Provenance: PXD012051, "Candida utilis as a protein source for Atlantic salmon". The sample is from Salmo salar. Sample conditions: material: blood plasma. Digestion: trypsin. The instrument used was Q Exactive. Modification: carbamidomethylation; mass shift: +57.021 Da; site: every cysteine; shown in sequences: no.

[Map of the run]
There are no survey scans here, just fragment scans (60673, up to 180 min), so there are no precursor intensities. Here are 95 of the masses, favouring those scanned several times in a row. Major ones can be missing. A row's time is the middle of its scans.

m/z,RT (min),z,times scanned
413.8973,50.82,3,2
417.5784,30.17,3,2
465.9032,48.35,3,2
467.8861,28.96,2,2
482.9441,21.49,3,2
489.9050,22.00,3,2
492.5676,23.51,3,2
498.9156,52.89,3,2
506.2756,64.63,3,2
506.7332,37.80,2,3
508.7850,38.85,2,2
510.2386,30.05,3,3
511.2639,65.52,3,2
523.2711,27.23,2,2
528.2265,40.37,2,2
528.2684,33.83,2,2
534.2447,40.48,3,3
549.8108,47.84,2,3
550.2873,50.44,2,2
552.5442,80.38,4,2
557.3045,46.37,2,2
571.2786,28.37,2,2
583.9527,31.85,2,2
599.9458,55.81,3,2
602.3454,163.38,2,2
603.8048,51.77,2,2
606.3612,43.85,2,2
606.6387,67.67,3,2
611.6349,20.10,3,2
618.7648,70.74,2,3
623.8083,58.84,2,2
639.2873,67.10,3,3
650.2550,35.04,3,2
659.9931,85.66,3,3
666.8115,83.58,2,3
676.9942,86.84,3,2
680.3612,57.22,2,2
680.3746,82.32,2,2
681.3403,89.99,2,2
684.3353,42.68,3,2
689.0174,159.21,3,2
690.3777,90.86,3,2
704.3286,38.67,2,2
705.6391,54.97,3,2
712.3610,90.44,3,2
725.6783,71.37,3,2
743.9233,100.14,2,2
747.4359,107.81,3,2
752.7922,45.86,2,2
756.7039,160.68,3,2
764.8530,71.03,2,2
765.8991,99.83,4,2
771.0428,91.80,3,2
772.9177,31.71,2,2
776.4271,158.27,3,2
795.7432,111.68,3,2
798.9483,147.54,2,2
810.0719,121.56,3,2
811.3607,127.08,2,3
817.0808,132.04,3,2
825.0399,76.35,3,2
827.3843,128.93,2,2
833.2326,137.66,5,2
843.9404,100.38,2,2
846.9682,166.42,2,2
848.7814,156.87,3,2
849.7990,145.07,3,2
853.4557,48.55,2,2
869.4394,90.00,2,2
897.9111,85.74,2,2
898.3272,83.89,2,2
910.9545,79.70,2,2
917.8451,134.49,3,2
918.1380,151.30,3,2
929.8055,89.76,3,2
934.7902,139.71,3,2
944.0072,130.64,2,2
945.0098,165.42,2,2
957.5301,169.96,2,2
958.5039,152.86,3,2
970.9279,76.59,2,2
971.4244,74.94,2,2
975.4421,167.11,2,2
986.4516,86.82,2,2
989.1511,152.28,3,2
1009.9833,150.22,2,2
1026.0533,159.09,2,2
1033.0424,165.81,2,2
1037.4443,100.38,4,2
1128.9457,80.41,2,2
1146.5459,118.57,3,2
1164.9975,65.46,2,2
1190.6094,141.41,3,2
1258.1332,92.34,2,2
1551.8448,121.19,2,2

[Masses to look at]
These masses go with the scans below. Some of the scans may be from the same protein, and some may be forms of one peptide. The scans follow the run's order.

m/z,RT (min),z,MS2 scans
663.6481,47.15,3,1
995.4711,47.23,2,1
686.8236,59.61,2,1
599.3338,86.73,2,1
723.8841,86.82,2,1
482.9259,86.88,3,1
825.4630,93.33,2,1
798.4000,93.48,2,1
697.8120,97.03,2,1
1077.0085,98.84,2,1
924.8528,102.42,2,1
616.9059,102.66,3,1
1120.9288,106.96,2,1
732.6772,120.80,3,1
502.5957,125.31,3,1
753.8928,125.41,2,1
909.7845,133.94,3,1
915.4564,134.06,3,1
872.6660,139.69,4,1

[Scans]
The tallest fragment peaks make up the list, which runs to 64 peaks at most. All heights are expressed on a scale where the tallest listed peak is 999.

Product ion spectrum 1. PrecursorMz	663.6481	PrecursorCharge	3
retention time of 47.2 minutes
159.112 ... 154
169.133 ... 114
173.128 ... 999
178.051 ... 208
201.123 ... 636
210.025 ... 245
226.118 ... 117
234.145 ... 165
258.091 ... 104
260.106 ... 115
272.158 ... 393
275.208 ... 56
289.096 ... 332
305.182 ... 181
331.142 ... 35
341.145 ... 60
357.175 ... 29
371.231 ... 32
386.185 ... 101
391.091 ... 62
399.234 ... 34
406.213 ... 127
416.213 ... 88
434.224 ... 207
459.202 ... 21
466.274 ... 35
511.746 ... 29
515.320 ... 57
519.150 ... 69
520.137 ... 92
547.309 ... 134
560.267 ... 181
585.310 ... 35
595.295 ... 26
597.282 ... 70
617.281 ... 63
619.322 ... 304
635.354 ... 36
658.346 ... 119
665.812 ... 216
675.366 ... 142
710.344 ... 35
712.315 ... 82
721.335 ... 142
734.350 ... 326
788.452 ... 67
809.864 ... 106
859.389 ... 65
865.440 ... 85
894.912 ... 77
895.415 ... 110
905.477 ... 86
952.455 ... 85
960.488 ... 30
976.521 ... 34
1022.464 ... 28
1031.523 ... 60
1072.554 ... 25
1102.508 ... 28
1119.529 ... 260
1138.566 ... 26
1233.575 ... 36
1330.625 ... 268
Likeliest peptide: SLAVCQPNPCKN[+0.9840]GGVCVK
Match probability: 0.99
Annotation: 406.213: y(3), 619.322: y(6), 734.350: y(7), 1022.464: y(9), 511.746: y(9)^2, 1119.529: y(10), 560.267: y(10)^2, 1233.575: y(11), 617.281: y(11)^2, 1330.625: y(12), 665.812: y(12)^2, 809.864: y(14)^2, 859.389: y(15)^2, 894.912: y(16)^2, 201.123: b(2), 272.158: b(3), 371.231: b(4), 1102.508: y(10)-NH3, 721.335: y(13)-NH3^2, 173.128: a(2), 226.118: int. QP, 258.091: int. PC, 260.106: int. VC, 289.096: int. CQ, 331.142: int. AVC, 386.185: int. PCK, 459.202: int. AVCQ, 597.282: int. PNPCK, 895.415: y(16)^2 iso1

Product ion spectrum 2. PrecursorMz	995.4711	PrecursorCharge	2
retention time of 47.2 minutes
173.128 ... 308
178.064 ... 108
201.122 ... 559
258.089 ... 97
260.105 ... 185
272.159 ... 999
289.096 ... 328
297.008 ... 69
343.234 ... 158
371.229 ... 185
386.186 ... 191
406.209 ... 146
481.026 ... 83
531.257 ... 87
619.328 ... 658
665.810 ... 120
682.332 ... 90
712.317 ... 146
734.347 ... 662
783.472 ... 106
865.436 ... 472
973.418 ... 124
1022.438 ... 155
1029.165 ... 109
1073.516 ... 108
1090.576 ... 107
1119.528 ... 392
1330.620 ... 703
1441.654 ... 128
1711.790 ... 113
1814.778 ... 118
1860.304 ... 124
Likeliest peptide: SLAVCQPNPCKN[+0.9840]GGVCVK at M+1
Match probability: 0.75
Other candidates: something unlisted (0.25)
Annotation: 406.209: y(3), 619.328: y(6), 734.347: y(7), 1119.528: y(10), 1330.620: y(12), 665.810: y(12)^2, 201.122: b(2), 272.159: b(3), 371.229: b(4), 531.257: b(5), 1441.654: y(13)-NH3, 173.128: a(2), 343.234: a(4), 258.089: int. PC, 260.105: int. VC, 289.096: int. CQ, 386.186: int. PCK

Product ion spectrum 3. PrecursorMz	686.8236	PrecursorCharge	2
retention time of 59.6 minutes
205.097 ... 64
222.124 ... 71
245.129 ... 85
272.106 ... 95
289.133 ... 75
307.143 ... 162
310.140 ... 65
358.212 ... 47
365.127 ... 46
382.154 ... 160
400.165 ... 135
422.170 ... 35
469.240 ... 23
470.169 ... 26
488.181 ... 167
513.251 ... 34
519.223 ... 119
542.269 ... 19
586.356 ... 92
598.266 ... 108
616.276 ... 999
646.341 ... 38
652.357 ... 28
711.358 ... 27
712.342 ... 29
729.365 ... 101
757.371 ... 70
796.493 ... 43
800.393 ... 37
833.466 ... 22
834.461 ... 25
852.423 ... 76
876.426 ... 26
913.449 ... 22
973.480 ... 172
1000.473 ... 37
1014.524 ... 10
Likeliest peptide: CKQ[-17.0265]PFLPPDCK
Match probability: 0.90
Annotation: 307.143: y(2), 422.170: y(3), 519.223: y(4), 616.276: y(5), 729.365: y(6), 876.426: y(7), 973.480: y(8), 289.133: b(2), 400.165: b(3), 757.371: b(6), 598.266: y(5)-H2O, 272.106: b(2)-NH3, 382.154: b(3)-H2O, 245.129: int. PF, 310.140: int. PPD, 358.212: int. PFL, 470.169: int. PPDC

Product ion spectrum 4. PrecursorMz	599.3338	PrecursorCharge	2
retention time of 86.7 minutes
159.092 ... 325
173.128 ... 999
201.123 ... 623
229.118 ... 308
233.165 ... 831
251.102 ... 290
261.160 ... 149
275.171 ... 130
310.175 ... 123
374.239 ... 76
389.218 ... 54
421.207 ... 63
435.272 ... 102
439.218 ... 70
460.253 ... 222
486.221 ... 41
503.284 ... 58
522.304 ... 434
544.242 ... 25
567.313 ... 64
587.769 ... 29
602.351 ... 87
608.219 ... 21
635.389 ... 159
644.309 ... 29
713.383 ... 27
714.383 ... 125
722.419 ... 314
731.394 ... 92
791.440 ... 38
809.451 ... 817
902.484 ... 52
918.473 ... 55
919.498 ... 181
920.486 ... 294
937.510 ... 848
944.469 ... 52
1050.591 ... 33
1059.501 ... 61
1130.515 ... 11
Likeliest peptide: FIQSSISFLR
Match probability: 0.99
Annotation: 435.272: y(3), 522.304: y(4), 635.389: y(5), 722.419: y(6), 809.451: y(7), 937.510: y(8), 1050.591: y(9), 261.160: b(2), 389.218: b(3), 791.440: y(7)-H2O, 919.498: y(8)-H2O, 920.486: y(8)-NH3, 460.253: y(8)-H2O^2, 233.165: a(2), 173.128: int. SI-CO, 201.123: int. SI

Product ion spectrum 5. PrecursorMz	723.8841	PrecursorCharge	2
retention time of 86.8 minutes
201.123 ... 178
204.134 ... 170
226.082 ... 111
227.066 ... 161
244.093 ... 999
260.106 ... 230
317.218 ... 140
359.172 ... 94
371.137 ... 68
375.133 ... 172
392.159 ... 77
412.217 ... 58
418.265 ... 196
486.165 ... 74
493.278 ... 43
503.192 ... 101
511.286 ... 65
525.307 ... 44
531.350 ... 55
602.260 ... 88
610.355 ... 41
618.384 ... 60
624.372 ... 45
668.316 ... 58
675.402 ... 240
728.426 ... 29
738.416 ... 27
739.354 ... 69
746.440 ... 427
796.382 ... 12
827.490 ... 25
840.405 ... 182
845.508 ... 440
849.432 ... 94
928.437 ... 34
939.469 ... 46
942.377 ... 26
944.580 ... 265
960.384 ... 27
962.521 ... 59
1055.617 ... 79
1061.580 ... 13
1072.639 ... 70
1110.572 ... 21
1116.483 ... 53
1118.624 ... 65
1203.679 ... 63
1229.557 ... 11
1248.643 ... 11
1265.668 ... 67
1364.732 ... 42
Likeliest peptide: DQMQVVAGSLTLGK
Match probability: 0.99
Annotation: 204.134: y(2), 317.218: y(3), 418.265: y(4), 531.350: y(5), 618.384: y(6), 675.402: y(7), 746.440: y(8), 845.508: y(9), 944.580: y(10), 1072.639: y(11), 1203.679: y(12), 244.093: b(2), 375.133: b(3), 503.192: b(4), 602.260: b(5), 728.426: y(8)-H2O, 827.490: y(9)-H2O, 1055.617: y(11)-NH3, 226.082: b(2)-H2O, 227.066: b(2)-NH3, 486.165: b(4)-NH3, 201.123: int. SL, 260.106: int. QM, 359.172: int. MQV

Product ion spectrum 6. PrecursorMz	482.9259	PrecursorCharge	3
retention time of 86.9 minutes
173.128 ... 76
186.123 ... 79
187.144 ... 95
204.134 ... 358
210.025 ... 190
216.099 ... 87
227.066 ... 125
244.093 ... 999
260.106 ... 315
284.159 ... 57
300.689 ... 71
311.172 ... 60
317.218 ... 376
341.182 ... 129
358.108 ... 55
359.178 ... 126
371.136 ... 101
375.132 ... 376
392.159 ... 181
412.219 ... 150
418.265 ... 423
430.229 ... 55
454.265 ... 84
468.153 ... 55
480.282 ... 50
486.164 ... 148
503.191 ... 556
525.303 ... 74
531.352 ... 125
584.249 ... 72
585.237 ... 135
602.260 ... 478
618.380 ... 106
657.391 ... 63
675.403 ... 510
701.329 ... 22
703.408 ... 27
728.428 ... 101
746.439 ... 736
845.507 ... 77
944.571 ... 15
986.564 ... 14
The same neutral mass as scan 5, in a different charge state and at about the same time. Recurring here: scan 5's y(3), y(4), y(5), y(6), y(7), y(8), y(9) and y(10).
Likeliest peptide: DQMQVVAGSLTLGK
Match probability: 0.99
Annotation: 204.134: y(2), 317.218: y(3), 418.265: y(4), 531.352: y(5), 618.380: y(6), 675.403: y(7), 746.439: y(8), 845.507: y(9), 944.571: y(10), 244.093: b(2), 375.132: b(3), 503.191: b(4), 602.260: b(5), 701.329: b(6), 186.123: y(2)-H2O, 300.689: y(6)-H2O^2, 657.391: y(7)-H2O, 728.428: y(8)-H2O, 227.066: b(2)-NH3, 358.108: b(3)-NH3, 486.164: b(4)-NH3, 584.249: b(5)-H2O, 585.237: b(5)-NH3, 216.099: a(2), 260.106: int. QM

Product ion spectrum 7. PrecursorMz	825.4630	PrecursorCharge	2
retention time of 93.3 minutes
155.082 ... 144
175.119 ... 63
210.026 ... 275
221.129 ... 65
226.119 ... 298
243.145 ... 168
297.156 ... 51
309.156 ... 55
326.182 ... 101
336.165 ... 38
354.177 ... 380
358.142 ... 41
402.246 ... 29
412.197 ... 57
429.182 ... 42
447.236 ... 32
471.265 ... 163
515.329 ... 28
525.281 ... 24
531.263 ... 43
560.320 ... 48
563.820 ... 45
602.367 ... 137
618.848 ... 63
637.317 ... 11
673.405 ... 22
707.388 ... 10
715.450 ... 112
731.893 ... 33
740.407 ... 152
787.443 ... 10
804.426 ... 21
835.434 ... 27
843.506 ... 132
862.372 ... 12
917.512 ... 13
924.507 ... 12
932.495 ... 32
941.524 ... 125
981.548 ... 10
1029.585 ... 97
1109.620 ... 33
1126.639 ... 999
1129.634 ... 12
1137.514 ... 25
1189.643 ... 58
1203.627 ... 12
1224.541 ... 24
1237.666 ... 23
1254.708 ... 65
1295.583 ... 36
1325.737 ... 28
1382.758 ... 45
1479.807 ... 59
Likeliest peptide: AVPGAQPWQLSLQVR
Match probability: 0.99
Annotation: 175.119: y(1), 402.246: y(3), 515.329: y(4), 602.367: y(5), 715.450: y(6), 843.506: y(7), 1029.585: y(8), 1126.639: y(9), 563.820: y(9)^2, 1254.708: y(10), 1325.737: y(11), 1382.758: y(12), 1479.807: y(13), 740.407: y(13)^2, 1109.620: y(9)-NH3, 1237.666: y(10)-NH3, 618.848: y(10)-H2O^2, 731.893: y(13)-NH3^2, 155.082: int. PG, 226.119: int. QP, 297.156: int. AQP, 354.177: int. PGAQ, 412.197: int. QPW, 525.281: int. PWQL

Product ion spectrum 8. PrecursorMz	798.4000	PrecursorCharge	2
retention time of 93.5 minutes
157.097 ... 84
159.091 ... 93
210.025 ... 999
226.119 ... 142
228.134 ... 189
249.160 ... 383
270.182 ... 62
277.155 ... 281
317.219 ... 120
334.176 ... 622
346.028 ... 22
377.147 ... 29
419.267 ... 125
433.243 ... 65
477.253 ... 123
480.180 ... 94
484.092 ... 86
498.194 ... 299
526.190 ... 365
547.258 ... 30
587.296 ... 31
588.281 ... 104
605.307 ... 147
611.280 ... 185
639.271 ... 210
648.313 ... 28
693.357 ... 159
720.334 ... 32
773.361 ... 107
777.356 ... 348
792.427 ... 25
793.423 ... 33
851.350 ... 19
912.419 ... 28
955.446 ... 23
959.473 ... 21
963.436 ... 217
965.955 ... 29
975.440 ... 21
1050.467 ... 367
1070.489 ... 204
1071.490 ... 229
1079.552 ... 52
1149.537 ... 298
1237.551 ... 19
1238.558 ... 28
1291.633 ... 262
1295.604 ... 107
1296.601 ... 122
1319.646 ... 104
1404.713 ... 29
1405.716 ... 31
Likeliest peptide: IYGIVSWGDQCGLK
Match probability: 0.99
Annotation: 317.219: y(3), 477.253: y(4), 605.307: y(5), 720.334: y(6), 777.356: y(7), 963.436: y(8), 1050.467: y(9), 1149.537: y(10), 1319.646: y(12), 277.155: b(2), 334.176: b(3), 588.281: y(5)-NH3, 249.160: a(2), 270.182: int. GIV, 433.243: int. YGIV, 159.091: imm. W

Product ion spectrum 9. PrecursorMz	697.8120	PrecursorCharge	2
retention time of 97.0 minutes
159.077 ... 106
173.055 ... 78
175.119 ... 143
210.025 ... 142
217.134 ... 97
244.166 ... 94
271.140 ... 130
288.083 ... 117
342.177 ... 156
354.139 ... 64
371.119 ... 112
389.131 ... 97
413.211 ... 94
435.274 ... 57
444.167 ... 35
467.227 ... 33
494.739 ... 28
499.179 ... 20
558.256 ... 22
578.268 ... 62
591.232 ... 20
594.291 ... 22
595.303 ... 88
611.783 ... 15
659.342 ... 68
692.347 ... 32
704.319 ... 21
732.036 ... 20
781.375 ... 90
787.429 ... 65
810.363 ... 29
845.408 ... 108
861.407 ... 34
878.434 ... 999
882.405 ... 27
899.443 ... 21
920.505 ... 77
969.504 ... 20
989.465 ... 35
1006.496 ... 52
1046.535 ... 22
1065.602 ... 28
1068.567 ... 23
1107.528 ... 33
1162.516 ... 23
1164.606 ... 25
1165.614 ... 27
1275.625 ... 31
Likeliest peptide: DGDTQPWCFIR
Match probability: 0.99
Annotation: 175.119: y(1), 435.274: y(3), 595.303: y(4), 781.375: y(5), 878.434: y(6), 1006.496: y(7), 1107.528: y(8), 611.783: y(9)^2, 173.055: b(2), 288.083: b(3), 389.131: b(4), 578.268: y(4)-NH3, 861.407: y(6)-NH3, 989.465: y(7)-NH3, 371.119: b(4)-H2O, 499.179: b(5)-H2O, 444.167: int. PWC, 704.319: int. PWCFI

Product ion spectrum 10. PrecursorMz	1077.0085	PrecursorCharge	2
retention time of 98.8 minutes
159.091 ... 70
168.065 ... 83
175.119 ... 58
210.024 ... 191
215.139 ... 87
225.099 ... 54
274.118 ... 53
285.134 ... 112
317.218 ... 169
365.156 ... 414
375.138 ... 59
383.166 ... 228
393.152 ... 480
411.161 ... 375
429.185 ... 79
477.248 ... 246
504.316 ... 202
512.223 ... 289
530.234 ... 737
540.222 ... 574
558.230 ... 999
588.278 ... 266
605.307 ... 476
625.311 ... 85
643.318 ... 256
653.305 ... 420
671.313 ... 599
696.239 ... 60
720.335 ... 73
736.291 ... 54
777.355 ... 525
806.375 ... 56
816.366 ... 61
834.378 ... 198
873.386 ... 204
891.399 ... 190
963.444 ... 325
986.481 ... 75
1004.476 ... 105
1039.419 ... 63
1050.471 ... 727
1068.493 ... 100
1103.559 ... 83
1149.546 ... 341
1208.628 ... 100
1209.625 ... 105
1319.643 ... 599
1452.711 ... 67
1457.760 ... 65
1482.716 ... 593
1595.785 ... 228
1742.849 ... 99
Against scan 8, this peptide measures about 557.22 Da heavier. Shared peaks include that scan's y(4), y(5), y(6), y(7), y(8), y(9), y(10) and y(12). Moved by the same mass: scan 8's b(2) to 834.378 (b(7) here), b(3) to 891.399 (b(8) here).
Likeliest peptide: EGSHFIYGIVSWGDQCGLK
Match probability: 0.99
Annotation: 317.218: y(3), 477.248: y(4), 605.307: y(5), 720.335: y(6), 777.355: y(7), 963.444: y(8), 1050.471: y(9), 1149.546: y(10), 1319.643: y(12), 1482.716: y(13), 1595.785: y(14), 1742.849: y(15), 411.161: b(4), 558.230: b(5), 671.313: b(6), 834.378: b(7), 891.399: b(8), 1004.476: b(9), 1103.559: b(10), 588.278: y(5)-NH3, 393.152: b(4)-H2O, 540.222: b(5)-H2O, 653.305: b(6)-H2O, 816.366: b(7)-H2O, 873.386: b(8)-H2O, 986.481: b(9)-H2O, 383.166: a(4), 530.234: a(5), 643.318: a(6), 1068.493: prec-NH3^2, 225.099: int. SH, 274.118: int. SW, 285.134: int. HF, 429.185: int. GSHF, 159.091: imm. W

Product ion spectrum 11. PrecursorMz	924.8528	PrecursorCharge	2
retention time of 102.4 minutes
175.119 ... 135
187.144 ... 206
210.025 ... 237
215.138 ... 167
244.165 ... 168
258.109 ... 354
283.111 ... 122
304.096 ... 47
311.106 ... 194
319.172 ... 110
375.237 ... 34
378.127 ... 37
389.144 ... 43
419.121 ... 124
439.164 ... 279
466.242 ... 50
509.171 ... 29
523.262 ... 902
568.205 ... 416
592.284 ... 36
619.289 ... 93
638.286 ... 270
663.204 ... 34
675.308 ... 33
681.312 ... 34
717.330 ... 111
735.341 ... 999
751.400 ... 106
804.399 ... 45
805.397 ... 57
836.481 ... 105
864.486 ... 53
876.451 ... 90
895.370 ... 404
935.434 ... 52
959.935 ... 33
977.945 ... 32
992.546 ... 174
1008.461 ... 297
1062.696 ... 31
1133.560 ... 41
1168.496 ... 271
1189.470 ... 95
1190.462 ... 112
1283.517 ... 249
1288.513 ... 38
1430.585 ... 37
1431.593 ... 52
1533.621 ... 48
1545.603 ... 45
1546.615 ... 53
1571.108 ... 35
Likeliest peptide: DGMDFDCLCPDGFSGR
Match probability: 0.99
Annotation: 175.119: y(1), 319.172: y(3), 466.242: y(4), 523.262: y(5), 638.286: y(6), 735.341: y(7), 895.370: y(8), 1008.461: y(9), 1168.496: y(10), 1283.517: y(11), 1430.585: y(12), 1545.603: y(13), 304.096: b(3), 419.121: b(4), 717.330: y(7)-H2O, 663.204: b(6)-H2O, 378.127: int. DFD, 509.171: int. MDFD, 1431.593: y(12) iso1, 1546.615: y(13) iso1

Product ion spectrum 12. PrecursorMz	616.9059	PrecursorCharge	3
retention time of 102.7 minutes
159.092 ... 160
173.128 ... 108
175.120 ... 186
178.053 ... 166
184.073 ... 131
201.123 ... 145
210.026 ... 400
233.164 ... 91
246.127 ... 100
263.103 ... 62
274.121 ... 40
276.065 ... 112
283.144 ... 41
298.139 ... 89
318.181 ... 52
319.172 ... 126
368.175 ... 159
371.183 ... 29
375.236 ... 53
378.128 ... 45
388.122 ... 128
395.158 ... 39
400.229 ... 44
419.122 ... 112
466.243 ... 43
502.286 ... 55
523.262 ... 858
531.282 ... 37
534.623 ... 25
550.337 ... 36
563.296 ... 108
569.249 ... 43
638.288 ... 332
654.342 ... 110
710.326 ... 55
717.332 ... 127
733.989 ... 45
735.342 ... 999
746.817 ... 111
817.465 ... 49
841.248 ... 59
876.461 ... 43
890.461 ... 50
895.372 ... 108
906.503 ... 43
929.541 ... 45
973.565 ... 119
Same neutral mass as scan 11, at another charge and at about the same time. The peaks in common include that scan's b(4), y(1), y(3), y(4), y(5), y(6), y(7) and y(8).
Likeliest peptide: DGMDFDCLCPDGFSGR
Match probability: 0.99
Annotation: 175.120: y(1), 319.172: y(3), 466.243: y(4), 523.262: y(5), 638.288: y(6), 735.342: y(7), 368.175: y(7)^2, 895.372: y(8), 419.122: b(4), 841.248: b(7), 717.332: y(7)-H2O, 246.127: int. CL-CO, 263.103: int. DF, 274.121: int. CL, 276.065: int. DC, 378.128: int. DFD

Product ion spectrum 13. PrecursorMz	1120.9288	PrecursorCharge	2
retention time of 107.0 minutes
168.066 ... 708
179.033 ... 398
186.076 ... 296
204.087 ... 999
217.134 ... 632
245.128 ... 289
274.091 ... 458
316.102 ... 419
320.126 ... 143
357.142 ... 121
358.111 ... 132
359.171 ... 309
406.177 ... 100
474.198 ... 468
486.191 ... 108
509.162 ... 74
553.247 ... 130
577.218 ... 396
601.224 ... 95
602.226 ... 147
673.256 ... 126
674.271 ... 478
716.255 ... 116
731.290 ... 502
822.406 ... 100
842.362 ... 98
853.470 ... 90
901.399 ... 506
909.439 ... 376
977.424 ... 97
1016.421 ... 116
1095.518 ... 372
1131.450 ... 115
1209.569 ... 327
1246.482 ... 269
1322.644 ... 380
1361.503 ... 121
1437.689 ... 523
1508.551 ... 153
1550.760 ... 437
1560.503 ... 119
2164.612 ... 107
Likeliest peptide: GSDPFNDFDDDDGLGPHNFC
Match probability: 0.99
Annotation: 577.218: y(4), 674.271: y(5), 731.290: y(6), 901.399: y(8), 1016.421: y(9), 1131.450: y(10), 1246.482: y(11), 1361.503: y(12), 1508.551: y(13), 357.142: b(4), 486.191: b(5)-H2O, 601.224: b(6)-NH3, 716.255: b(7)-NH3, 359.171: int. PFN, 474.198: int. DPFN

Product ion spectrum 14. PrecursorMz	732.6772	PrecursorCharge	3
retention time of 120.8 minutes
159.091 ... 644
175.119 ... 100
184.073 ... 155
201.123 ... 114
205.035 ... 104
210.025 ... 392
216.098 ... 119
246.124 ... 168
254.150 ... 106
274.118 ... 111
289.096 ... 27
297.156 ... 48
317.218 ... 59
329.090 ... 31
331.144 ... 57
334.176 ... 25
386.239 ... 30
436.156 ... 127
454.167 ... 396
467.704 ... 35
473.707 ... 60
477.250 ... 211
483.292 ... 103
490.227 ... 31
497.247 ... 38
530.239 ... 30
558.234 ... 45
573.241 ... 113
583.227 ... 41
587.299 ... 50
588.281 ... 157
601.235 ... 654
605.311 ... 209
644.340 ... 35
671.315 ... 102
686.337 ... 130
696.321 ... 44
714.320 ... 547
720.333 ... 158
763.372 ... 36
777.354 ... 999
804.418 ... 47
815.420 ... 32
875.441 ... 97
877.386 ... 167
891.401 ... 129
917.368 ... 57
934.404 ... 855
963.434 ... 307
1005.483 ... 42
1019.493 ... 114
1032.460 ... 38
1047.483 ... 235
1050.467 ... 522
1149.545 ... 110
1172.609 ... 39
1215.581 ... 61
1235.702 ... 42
Compared with scan 10, this peptide measures about 43.01 Da heavier. The peaks in common include scan 10's y(3), y(4), y(5), y(6), y(7), y(8), y(9) and y(10). Shifted by that mass: scan 10's b(4) to 454.167, b(5) to 601.235, b(6) to 714.320, b(7) to 877.386, b(8) to 934.404.
Likeliest peptide: [+43.0058]-EGSHFIYGIVSWGDQCGLK
Match probability: 0.90
Annotation: 317.218: y(3), 477.250: y(4), 605.311: y(5), 720.333: y(6), 777.354: y(7), 963.434: y(8), 1050.467: y(9), 1149.545: y(10), 454.167: b(4), 601.235: b(5), 714.320: b(6), 877.386: b(7), 934.404: b(8), 467.704: b(8)^2, 1047.483: b(9), 588.281: y(5)-NH3, 473.707: y(8)-NH3^2, 1032.460: y(9)-H2O, 436.156: b(4)-H2O, 583.227: b(5)-H2O, 1215.581: b(11)-H2O, 573.241: a(5), 1019.493: a(9), 246.124: int. SW-CO, 274.118: int. SW, 289.096: int. QC, 331.144: int. CGL, 334.176: int. IYG, 159.091: imm. W

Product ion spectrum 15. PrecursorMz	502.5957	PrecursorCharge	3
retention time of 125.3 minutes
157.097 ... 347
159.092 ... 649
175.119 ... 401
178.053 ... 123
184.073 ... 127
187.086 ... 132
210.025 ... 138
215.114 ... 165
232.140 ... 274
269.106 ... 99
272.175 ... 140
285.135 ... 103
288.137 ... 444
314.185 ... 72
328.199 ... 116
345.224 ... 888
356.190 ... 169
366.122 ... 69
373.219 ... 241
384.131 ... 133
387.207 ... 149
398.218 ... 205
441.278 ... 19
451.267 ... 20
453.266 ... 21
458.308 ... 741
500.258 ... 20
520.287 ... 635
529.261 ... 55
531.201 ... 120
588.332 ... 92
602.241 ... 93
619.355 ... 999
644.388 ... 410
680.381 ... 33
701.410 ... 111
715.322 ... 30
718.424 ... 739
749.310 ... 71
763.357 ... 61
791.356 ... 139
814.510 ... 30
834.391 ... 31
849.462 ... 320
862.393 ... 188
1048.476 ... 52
Likeliest peptide: LFHMDFAWILGR
Match probability: 0.99
Annotation: 175.119: y(1), 232.140: y(2), 345.224: y(3), 458.308: y(4), 644.388: y(5), 398.218: b(3), 529.261: b(4), 791.356: b(6), 862.393: b(7), 1048.476: b(8), 215.114: y(2)-NH3, 328.199: y(3)-NH3, 441.278: y(4)-NH3, 314.185: y(5)-NH3^2, 763.357: a(6), 834.391: a(7), 269.106: int. HM, 285.135: int. FH, 384.131: int. HMD, 531.201: int. FHMD, 159.092: imm. W

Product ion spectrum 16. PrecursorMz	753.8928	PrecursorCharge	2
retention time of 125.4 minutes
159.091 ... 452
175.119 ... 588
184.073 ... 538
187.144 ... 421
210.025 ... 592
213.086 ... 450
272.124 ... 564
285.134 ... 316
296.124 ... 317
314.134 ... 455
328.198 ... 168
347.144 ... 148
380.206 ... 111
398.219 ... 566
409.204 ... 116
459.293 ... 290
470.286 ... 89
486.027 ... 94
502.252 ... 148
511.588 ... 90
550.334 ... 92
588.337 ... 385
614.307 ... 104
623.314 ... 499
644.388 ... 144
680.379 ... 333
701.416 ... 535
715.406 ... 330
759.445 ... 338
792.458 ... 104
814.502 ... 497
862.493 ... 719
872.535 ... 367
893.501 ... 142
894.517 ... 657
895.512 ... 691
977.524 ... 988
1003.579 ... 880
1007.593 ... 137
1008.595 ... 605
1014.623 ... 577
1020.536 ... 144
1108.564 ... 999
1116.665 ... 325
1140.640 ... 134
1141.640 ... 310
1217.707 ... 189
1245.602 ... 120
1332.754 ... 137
Likeliest peptide: LFHMDFAWILGR at M+1
Match probability: 0.99
Annotation: 175.119: y(1), 644.388: y(5), 862.493: y(7), 977.524: y(8), 1108.564: y(9), 623.314: y(10)^2, 398.219: b(3), 328.198: y(3)-NH3, 614.307: y(10)-H2O^2, 380.206: b(3)-H2O, 159.091: imm. W

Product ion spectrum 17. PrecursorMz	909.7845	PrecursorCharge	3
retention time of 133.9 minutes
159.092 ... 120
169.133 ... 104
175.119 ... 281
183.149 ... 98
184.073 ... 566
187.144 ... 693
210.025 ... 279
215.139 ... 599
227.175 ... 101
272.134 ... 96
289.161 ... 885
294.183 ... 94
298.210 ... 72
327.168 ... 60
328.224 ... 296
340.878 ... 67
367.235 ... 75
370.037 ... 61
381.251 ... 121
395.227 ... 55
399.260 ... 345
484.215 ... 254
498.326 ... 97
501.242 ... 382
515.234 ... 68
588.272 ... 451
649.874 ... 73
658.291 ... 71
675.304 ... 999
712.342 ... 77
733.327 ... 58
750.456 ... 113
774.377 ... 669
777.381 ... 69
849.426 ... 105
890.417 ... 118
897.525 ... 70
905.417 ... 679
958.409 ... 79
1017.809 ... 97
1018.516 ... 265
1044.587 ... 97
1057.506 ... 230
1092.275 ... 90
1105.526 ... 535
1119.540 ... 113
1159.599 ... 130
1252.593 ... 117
Likeliest peptide: TLLAVGGWNFGTQQFSIMVSSPDNR at M+2
Match probability: 0.80
Other candidates: TLLAVGGWN[+0.9840]FGTQQFSIMVSSPDNR at M+1 (0.10)
A deamidated peptide is hard to tell from a heavier isotope of the unmodified one.
Annotation under the best match: 175.119: y(1), 289.161: y(2), 501.242: y(4), 588.272: y(5), 675.304: y(6), 774.377: y(7), 905.417: y(8), 1105.526: y(10), 1252.593: y(11), 1057.506: y(18)^2, 215.139: b(2), 328.224: b(3), 399.260: b(4), 498.326: b(5), 272.134: y(2)-NH3, 484.215: y(4)-NH3, 381.251: b(4)-H2O, 187.144: a(2), 227.175: int. LL, 298.210: int. LLA, 159.092: imm. W

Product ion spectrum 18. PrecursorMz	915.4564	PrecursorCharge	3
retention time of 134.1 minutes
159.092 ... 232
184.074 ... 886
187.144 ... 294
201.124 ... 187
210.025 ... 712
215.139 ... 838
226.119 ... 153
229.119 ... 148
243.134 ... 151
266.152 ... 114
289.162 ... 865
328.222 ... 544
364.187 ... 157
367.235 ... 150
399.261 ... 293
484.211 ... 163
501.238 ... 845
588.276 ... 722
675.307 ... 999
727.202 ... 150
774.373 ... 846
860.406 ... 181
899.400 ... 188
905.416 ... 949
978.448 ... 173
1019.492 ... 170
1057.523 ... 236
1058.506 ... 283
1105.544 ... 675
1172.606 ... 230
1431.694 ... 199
Likeliest peptide: TLLAVGGW[+15.9949]NFGTQQFSIMVSSPDNR at M+3
Match probability: 0.90
Annotation: 289.162: y(2), 501.238: y(4), 588.276: y(5), 675.307: y(6), 774.373: y(7), 905.416: y(8), 1105.544: y(10), 215.139: b(2), 328.222: b(3), 399.261: b(4), 484.211: y(4)-NH3, 187.144: a(2), 201.124: int. SI, 159.092: imm. W

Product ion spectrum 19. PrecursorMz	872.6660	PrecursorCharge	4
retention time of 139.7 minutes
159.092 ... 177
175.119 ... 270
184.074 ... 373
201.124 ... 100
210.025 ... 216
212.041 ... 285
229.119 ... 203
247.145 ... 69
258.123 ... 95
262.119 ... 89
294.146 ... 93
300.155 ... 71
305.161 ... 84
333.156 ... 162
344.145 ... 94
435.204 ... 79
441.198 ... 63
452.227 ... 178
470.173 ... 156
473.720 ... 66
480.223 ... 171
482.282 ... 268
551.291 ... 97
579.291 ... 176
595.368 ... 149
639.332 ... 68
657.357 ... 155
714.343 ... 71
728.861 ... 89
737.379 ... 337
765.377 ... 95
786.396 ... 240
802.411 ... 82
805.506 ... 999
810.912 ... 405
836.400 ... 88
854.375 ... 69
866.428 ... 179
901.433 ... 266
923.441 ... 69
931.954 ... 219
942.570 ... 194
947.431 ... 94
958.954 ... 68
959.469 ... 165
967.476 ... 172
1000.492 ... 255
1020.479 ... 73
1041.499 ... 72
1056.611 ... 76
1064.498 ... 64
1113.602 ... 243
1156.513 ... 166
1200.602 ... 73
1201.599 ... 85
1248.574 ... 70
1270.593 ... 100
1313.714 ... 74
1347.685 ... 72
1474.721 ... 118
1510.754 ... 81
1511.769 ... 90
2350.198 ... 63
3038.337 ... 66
Likeliest peptide: FGGAFVWALDLDDFANQFCAEGNHPLLGHLR
Match probability: 0.90
Annotation: 175.119: y(1), 482.282: y(4), 595.368: y(5), 805.506: y(7), 942.570: y(8), 1056.611: y(9), 1313.714: y(12), 657.357: y(12)^2, 737.379: y(13)^2, 810.912: y(14)^2, 931.954: y(16)^2, 967.476: y(17)^2, 262.119: b(3), 333.156: b(4), 480.223: b(5), 579.291: b(6), 765.377: b(7), 836.400: b(8), 728.861: y(13)-NH3^2, 866.428: y(15)-NH3^2, 923.441: y(16)-NH3^2, 958.954: y(17)-NH3^2, 305.161: a(4), 452.227: a(5), 201.124: int. LD-CO, 229.119: int. LD, 247.145: int. FV, 258.123: int. WA, 300.155: int. ALD, 344.145: int. DLD, 159.092: imm. W

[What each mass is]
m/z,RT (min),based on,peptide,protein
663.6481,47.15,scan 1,SLAVCQPNPCKN[+0.9840]GGVCVK,habp2
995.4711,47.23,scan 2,SLAVCQPNPCKN[+0.9840]GGVCVK at M+1 (uncertain),"habp2, if the peptide is right"
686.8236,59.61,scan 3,CKQ[-17.0265]PFLPPDCK,habp2
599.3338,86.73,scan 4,FIQSSISFLR,chitinase (A0A1S3N6L1)
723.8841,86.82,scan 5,DQMQVVAGSLTLGK,habp2
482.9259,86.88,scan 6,DQMQVVAGSLTLGK,habp2
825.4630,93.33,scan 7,AVPGAQPWQLSLQVR,habp2
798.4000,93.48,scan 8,IYGIVSWGDQCGLK,habp2
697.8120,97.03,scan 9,DGDTQPWCFIR,habp2
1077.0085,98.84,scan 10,EGSHFIYGIVSWGDQCGLK,habp2
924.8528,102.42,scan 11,DGMDFDCLCPDGFSGR,habp2
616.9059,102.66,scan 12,DGMDFDCLCPDGFSGR,habp2
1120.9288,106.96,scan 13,GSDPFNDFDDDDGLGPHNFC,habp2
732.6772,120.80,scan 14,[+43.0058]-EGSHFIYGIVSWGDQCGLK,habp2
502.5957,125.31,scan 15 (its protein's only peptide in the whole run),LFHMDFAWILGR,apoda.1 (rests on one peptide)
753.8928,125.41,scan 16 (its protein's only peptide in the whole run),LFHMDFAWILGR at M+1,apoda.1 (rests on one peptide)
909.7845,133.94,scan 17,TLLAVGGWNFGTQQFSIMVSSPDNR at M+2 (uncertain),chitinase (A0A1S3N6L1)
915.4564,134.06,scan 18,TLLAVGGW[+15.9949]NFGTQQFSIMVSSPDNR at M+3,chitinase (A0A1S3N6L1)
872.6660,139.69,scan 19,FGGAFVWALDLDDFANQFCAEGNHPLLGHLR,a variant or close relative of chitinase (A0A1S3N6L1)

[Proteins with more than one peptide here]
- Scans 1, 3, 5, 6, 7, 8, 9, 10, 11, 12, 13 and 14: 9 peptides of trypsin (habp2, A0A1S3N3C0). These scans cover residues 145-189, 233-252, 256-266, 386-400, 433-446 and 582-600 of its 623 residues. Scan 2 may belong here too.
- Scans 4, 17, 18 and 19: 3 peptides of chitinase (LOC106577510, A0A1S3N6L1) or of its close relatives.